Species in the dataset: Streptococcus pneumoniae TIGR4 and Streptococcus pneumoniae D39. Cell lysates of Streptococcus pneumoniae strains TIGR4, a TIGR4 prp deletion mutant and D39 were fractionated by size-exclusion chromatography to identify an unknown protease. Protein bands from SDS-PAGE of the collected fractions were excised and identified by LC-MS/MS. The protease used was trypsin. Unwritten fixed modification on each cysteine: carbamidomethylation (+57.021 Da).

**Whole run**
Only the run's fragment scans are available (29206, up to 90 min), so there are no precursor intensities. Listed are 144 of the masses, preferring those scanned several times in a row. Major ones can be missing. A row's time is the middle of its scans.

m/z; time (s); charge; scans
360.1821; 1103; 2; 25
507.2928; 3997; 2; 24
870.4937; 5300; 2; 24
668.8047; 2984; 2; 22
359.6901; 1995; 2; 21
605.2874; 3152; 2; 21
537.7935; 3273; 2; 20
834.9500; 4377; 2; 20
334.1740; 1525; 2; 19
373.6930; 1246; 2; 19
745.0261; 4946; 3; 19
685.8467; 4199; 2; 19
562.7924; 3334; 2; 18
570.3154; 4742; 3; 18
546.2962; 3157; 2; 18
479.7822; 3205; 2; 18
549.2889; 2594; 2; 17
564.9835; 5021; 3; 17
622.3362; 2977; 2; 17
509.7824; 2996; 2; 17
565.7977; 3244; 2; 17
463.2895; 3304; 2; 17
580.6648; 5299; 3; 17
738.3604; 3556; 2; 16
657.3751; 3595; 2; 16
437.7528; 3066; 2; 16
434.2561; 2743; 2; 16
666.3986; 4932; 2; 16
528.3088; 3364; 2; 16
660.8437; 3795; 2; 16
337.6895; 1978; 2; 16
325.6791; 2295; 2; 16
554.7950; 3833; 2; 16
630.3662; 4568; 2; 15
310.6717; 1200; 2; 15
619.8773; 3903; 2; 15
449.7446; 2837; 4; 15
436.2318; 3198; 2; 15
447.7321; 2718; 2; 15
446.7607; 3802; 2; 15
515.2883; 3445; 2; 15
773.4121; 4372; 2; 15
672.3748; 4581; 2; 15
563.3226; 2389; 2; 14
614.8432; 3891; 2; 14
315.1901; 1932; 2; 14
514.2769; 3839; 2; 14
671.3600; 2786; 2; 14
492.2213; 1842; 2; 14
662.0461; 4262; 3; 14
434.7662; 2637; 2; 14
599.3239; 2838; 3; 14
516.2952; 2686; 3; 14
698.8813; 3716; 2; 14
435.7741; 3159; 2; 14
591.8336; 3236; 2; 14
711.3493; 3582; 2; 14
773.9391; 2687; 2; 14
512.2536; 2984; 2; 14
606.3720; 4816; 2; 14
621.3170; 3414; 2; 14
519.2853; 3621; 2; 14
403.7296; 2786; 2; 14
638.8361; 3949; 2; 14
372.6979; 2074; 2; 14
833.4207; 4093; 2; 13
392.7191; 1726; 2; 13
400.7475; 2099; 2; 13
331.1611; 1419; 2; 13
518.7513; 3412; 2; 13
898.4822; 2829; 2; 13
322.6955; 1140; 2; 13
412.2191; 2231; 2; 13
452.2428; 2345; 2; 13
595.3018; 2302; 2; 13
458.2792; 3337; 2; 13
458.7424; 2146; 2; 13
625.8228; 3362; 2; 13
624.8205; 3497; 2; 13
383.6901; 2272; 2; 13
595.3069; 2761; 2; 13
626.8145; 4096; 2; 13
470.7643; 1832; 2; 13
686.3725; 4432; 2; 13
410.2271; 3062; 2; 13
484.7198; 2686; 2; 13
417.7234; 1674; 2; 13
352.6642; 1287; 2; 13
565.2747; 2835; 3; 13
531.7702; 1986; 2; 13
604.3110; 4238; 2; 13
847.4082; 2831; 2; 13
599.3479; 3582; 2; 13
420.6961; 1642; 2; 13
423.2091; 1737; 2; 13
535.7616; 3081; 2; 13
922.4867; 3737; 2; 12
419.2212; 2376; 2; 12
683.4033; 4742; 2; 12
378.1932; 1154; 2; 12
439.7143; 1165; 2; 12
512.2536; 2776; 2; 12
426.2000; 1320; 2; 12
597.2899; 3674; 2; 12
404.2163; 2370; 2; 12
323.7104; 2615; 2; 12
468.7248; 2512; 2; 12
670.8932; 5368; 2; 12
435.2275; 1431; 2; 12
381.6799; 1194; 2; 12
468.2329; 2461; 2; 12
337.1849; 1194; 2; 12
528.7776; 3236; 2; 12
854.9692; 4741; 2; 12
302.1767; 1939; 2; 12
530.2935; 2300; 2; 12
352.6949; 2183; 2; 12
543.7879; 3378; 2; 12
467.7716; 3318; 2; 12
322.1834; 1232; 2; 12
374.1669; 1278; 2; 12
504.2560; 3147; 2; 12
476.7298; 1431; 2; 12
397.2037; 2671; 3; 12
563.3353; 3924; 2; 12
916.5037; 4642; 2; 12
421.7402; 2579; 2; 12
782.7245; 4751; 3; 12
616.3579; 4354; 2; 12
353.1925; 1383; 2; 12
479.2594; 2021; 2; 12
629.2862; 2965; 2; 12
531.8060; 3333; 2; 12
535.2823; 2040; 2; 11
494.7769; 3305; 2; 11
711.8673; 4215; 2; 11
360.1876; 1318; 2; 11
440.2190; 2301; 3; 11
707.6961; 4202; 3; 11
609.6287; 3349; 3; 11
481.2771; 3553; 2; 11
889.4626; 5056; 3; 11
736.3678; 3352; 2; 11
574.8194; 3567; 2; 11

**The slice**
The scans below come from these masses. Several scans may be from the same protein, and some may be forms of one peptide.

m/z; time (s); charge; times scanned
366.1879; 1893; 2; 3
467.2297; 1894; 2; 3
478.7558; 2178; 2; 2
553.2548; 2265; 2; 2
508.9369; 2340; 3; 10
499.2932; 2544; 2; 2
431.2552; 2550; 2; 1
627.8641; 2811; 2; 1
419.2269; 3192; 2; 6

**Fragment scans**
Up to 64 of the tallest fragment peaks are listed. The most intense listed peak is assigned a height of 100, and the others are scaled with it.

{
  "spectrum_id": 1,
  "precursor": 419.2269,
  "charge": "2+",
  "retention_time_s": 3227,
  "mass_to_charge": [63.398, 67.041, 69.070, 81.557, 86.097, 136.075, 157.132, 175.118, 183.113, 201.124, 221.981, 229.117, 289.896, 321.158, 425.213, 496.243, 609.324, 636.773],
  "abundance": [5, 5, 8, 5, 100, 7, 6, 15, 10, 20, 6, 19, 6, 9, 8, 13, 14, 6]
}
Best match: IDLASYR, 0.98
From: ATP synthase subunit alpha (atpA, Q97PT4)
Peak identities: 86.097 L/I immonium | 201.124 a2 | 229.117 b2 | 175.118 y1 | 609.324 y5 | 496.243 y4 | 321.158 y2-NH3 | 425.213 y3 | 136.075 Y immonium

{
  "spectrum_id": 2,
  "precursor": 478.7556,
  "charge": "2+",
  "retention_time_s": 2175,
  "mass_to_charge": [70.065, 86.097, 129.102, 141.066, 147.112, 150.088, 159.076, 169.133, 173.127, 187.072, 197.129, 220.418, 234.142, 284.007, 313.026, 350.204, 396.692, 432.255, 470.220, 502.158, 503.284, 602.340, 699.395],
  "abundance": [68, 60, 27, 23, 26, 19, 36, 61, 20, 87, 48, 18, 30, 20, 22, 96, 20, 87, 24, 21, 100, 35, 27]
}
Best match: ADAPVAPTSK, 0.99
From: Membrane protein, putative (SPD_1717, A0A0H2ZQ22)
Peak identities: 503.284 y5 | 350.204 y7²⁺ | 187.072 b2 | 70.065 P immonium | 169.133 internal PV-CO | 197.129 internal PV | 159.076 a2 | 602.340 y6 | 234.142 y2 | 699.395 y7 | 129.102 y1-H2O | 147.112 y1

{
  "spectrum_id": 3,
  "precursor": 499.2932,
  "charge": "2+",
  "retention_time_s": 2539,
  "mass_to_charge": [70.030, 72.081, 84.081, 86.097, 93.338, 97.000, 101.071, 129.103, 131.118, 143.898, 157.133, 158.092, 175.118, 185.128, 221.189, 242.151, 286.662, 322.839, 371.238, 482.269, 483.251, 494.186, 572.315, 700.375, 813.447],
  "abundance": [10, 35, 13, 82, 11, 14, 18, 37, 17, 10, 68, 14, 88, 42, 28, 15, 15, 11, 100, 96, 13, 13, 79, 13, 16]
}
Best match: AIIQPGGSVR, 0.90
From: Bifunctional purine biosynthesis protein PurH (purH, Q04N19)
Peak identities: 175.118 y1 | 86.097 L/I immonium | 572.315 y6 | 157.133 a2 | 185.128 b2 | 72.081 V immonium | 101.071 Q immonium | 813.447 y8 | 286.662 y6²⁺ | 242.151 internal IQ | 158.092 y1-NH3 | 700.375 y7

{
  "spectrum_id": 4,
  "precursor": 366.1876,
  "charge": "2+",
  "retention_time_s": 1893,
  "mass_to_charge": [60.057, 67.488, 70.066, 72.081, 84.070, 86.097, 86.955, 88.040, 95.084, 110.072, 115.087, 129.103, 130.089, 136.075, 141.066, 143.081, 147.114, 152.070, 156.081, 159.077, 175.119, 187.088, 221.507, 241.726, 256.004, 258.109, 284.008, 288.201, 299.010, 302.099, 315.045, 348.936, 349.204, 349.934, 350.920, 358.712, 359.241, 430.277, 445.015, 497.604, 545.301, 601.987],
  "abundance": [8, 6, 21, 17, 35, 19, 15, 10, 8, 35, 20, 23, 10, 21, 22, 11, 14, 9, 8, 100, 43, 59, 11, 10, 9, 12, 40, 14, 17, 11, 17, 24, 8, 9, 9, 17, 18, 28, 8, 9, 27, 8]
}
Best match: DADAAIR, 0.99
From: Bifunctional purine biosynthesis protein PurH (purH, Q04N19)
Peak identities: 159.077 a2 | 175.119 y1 | 430.277 y4 | 545.301 y5 | 86.097 L/I immonium | 359.241 y3 | 288.201 y2 | 258.109 internal ADA | 302.099 b3 | 88.040 a1

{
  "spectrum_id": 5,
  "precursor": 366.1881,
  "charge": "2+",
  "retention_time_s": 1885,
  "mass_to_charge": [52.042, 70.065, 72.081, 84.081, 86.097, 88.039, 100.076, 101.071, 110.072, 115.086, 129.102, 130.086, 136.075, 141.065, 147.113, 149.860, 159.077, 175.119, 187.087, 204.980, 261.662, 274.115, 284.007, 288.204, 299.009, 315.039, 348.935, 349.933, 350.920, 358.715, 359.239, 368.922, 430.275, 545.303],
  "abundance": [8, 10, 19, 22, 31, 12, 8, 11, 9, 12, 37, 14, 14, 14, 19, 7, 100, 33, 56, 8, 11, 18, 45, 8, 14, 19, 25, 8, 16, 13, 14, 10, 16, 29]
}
Same precursor as scan 4 and at about the same time. The peaks in common include that scan's y1, y2, y3, y4 and y5.
Best match: DADAAIR, 0.98
From: Bifunctional purine biosynthesis protein PurH (purH, Q04N19)
Peak identities: 159.077 a2 | 175.119 y1 | 86.097 L/I immonium | 545.303 y5 | 430.275 y4 | 359.239 y3 | 88.039 a1 | 288.204 y2

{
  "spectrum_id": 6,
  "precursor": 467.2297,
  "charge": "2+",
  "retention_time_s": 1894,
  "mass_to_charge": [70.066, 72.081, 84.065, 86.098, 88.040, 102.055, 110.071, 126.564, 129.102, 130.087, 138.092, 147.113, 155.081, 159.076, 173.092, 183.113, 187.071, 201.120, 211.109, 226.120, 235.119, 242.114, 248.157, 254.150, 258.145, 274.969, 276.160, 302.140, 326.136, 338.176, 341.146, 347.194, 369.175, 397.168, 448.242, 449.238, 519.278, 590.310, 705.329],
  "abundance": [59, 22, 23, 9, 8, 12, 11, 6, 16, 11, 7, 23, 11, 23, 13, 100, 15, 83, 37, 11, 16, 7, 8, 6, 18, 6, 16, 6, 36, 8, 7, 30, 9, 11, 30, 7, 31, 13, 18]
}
Best match: EVDAATAEK, 0.99
From: Bifunctional purine biosynthesis protein PurH (purH, Q04N19)
Peak identities: 201.120 a2 | 211.109 b2-H2O | 326.136 b3-H2O | 519.278 y5 | 347.194 y3 | 448.242 y4 | 147.113 y1 | 159.076 internal DA-CO | 72.081 V immonium | 258.145 y2-H2O | 705.329 y7 | 276.160 y2 | 129.102 y1-H2O | 187.071 internal DA | 590.310 y6 | 173.092 internal AT | 102.055 a1 | 155.081 internal AT-H2O | 397.168 b4-H2O | 130.087 y1-NH3 | 88.040 D immonium

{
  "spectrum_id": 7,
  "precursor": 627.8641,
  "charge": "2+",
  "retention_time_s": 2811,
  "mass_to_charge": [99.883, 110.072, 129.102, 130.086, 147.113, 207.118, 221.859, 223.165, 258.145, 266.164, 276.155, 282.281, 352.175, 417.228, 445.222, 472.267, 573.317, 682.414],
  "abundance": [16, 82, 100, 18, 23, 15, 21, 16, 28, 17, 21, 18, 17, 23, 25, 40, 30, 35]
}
Best match: [-17.0265]-QPVHKPLPVEK, 0.99
From: ATP synthase subunit alpha (atpA, Q97PT4)
Peak identities: 129.102 y1-H2O | 110.072 H immonium | 682.414 y6 | 573.317 b5 | 258.145 y2-H2O | 445.222 b4 | 417.228 a4 | 147.113 y1 | 276.155 y2 | 130.086 y1-NH3 | 266.164 internal HK

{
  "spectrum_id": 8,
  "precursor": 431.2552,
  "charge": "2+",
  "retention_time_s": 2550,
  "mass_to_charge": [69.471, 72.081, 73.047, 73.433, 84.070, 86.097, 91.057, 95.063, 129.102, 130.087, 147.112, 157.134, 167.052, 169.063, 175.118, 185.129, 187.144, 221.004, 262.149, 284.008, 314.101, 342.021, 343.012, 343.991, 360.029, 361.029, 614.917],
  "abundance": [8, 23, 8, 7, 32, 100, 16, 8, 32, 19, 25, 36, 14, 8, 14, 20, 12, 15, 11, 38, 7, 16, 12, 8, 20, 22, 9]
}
Best match: unassigned

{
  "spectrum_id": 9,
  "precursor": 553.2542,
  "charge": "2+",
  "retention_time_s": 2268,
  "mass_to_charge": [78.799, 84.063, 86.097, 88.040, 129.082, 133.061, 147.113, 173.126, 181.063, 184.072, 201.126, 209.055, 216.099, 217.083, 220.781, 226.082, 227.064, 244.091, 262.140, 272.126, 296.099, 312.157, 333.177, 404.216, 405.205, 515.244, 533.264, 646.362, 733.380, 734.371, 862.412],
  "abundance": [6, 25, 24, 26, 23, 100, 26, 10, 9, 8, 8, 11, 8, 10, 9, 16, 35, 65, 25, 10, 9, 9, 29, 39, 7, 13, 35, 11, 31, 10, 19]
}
Best match: DQESIEAADK, 0.99
From: Bifunctional purine biosynthesis protein PurH (purH, Q04N19)
Peak identities: 244.091 b2 | 404.216 y4 | 227.064 b2-NH3 | 533.264 y5 | 733.380 y7 | 333.177 y3 | 147.113 y1 | 88.040 a1 | 262.140 y2 | 86.097 L/I immonium | 862.412 y8 | 226.082 b2-H2O | 515.244 y5-H2O | 272.126 internal EAA | 217.083 internal ES | 216.099 a2 | 201.126 internal SI

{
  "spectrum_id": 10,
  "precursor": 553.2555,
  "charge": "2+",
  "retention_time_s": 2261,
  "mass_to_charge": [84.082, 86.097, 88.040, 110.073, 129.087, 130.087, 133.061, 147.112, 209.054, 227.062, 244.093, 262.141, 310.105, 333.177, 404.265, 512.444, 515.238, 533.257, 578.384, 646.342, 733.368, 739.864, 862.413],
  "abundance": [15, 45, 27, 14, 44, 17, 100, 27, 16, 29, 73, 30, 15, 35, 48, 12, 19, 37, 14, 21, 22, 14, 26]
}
The same precursor as scan 9 and at about the same time. Recurring here: that scan's b2, y1, y2, y3, y5, y7 and y8.
Best match: DQESIEAADK, 0.99
From: Bifunctional purine biosynthesis protein PurH (purH, Q04N19)
Peak identities: 244.093 b2 | 86.097 L/I immonium | 533.257 y5 | 333.177 y3 | 262.141 y2 | 227.062 b2-NH3 | 147.112 y1 | 88.040 a1 | 862.413 y8 | 733.368 y7 | 646.342 y6 | 515.238 y5-H2O | 130.087 y1-NH3 | 84.082 K-NH3 immonium

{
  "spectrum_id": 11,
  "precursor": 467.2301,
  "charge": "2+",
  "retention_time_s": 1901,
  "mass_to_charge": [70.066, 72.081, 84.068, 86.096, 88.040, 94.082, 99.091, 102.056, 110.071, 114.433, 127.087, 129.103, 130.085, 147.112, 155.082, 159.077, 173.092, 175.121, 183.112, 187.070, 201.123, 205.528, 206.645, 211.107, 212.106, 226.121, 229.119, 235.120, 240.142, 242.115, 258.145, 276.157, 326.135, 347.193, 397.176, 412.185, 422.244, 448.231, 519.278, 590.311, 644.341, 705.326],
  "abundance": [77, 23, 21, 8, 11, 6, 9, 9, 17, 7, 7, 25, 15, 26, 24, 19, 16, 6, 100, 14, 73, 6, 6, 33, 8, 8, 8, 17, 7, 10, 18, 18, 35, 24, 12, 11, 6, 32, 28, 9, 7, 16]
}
The same precursor as scan 6 and at about the same time. Shared peaks include that scan's y1, y2, y3, y5 and y6.
Best match: EVDAATAEK, 0.99
From: Bifunctional purine biosynthesis protein PurH (purH, Q04N19)
Peak identities: 201.123 a2 | 326.135 b3-H2O | 211.107 b2-H2O | 519.278 y5 | 147.112 y1 | 129.103 y1-H2O | 347.193 y3 | 72.081 V immonium | 258.145 y2-H2O | 276.157 y2 | 130.085 y1-NH3 | 397.176 b4-H2O | 88.040 D immonium | 102.056 a1 | 590.311 y6 | 229.119 b2

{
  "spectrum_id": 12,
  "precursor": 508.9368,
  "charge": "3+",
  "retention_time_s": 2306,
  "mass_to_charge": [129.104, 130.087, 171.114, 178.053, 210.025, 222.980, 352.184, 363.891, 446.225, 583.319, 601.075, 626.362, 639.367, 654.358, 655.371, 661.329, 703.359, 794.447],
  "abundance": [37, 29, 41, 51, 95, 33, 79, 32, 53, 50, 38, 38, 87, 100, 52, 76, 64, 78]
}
Best match: TRPVEAPAPGVM[+15.9949]QR, 0.60
From: ATP synthase subunit alpha (atpA, Q97PT4), if the peptide is right
Peak identities: 654.358 b6 | 352.184 y6²⁺ | 703.359 y6 | 583.319 b5 | 626.362 a6

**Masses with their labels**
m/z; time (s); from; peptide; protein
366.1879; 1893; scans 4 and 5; DADAAIR; purH
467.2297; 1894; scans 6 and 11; EVDAATAEK; purH
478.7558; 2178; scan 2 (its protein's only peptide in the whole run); ADAPVAPTSK; Membrane protein, putative (A0A0H2ZQ22) (rests on one peptide)
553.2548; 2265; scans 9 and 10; DQESIEAADK; purH
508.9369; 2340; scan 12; TRPVEAPAPGVM[+15.9949]QR (uncertain); atpA, if the peptide is right
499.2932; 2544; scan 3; AIIQPGGSVR; purH
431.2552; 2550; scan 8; unlabelled; -
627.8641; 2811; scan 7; [-17.0265]-QPVHKPLPVEK; atpA
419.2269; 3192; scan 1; IDLASYR; atpA

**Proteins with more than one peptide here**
- Scans 1 and 7: 2 peptides of ATP synthase subunit alpha (atpA, Q97PT4). These scans cover residues 384-390 and 422-432 of its 501 residues. Scan 12 may belong here too.
- Scans 3, 4, 5, 6, 9, 10 and 11: 4 peptides of Bifunctional purine biosynthesis protein PurH (purH, Q04N19). These scans cover residues 253-259, 312-320 and 481-500 of its 515 residues.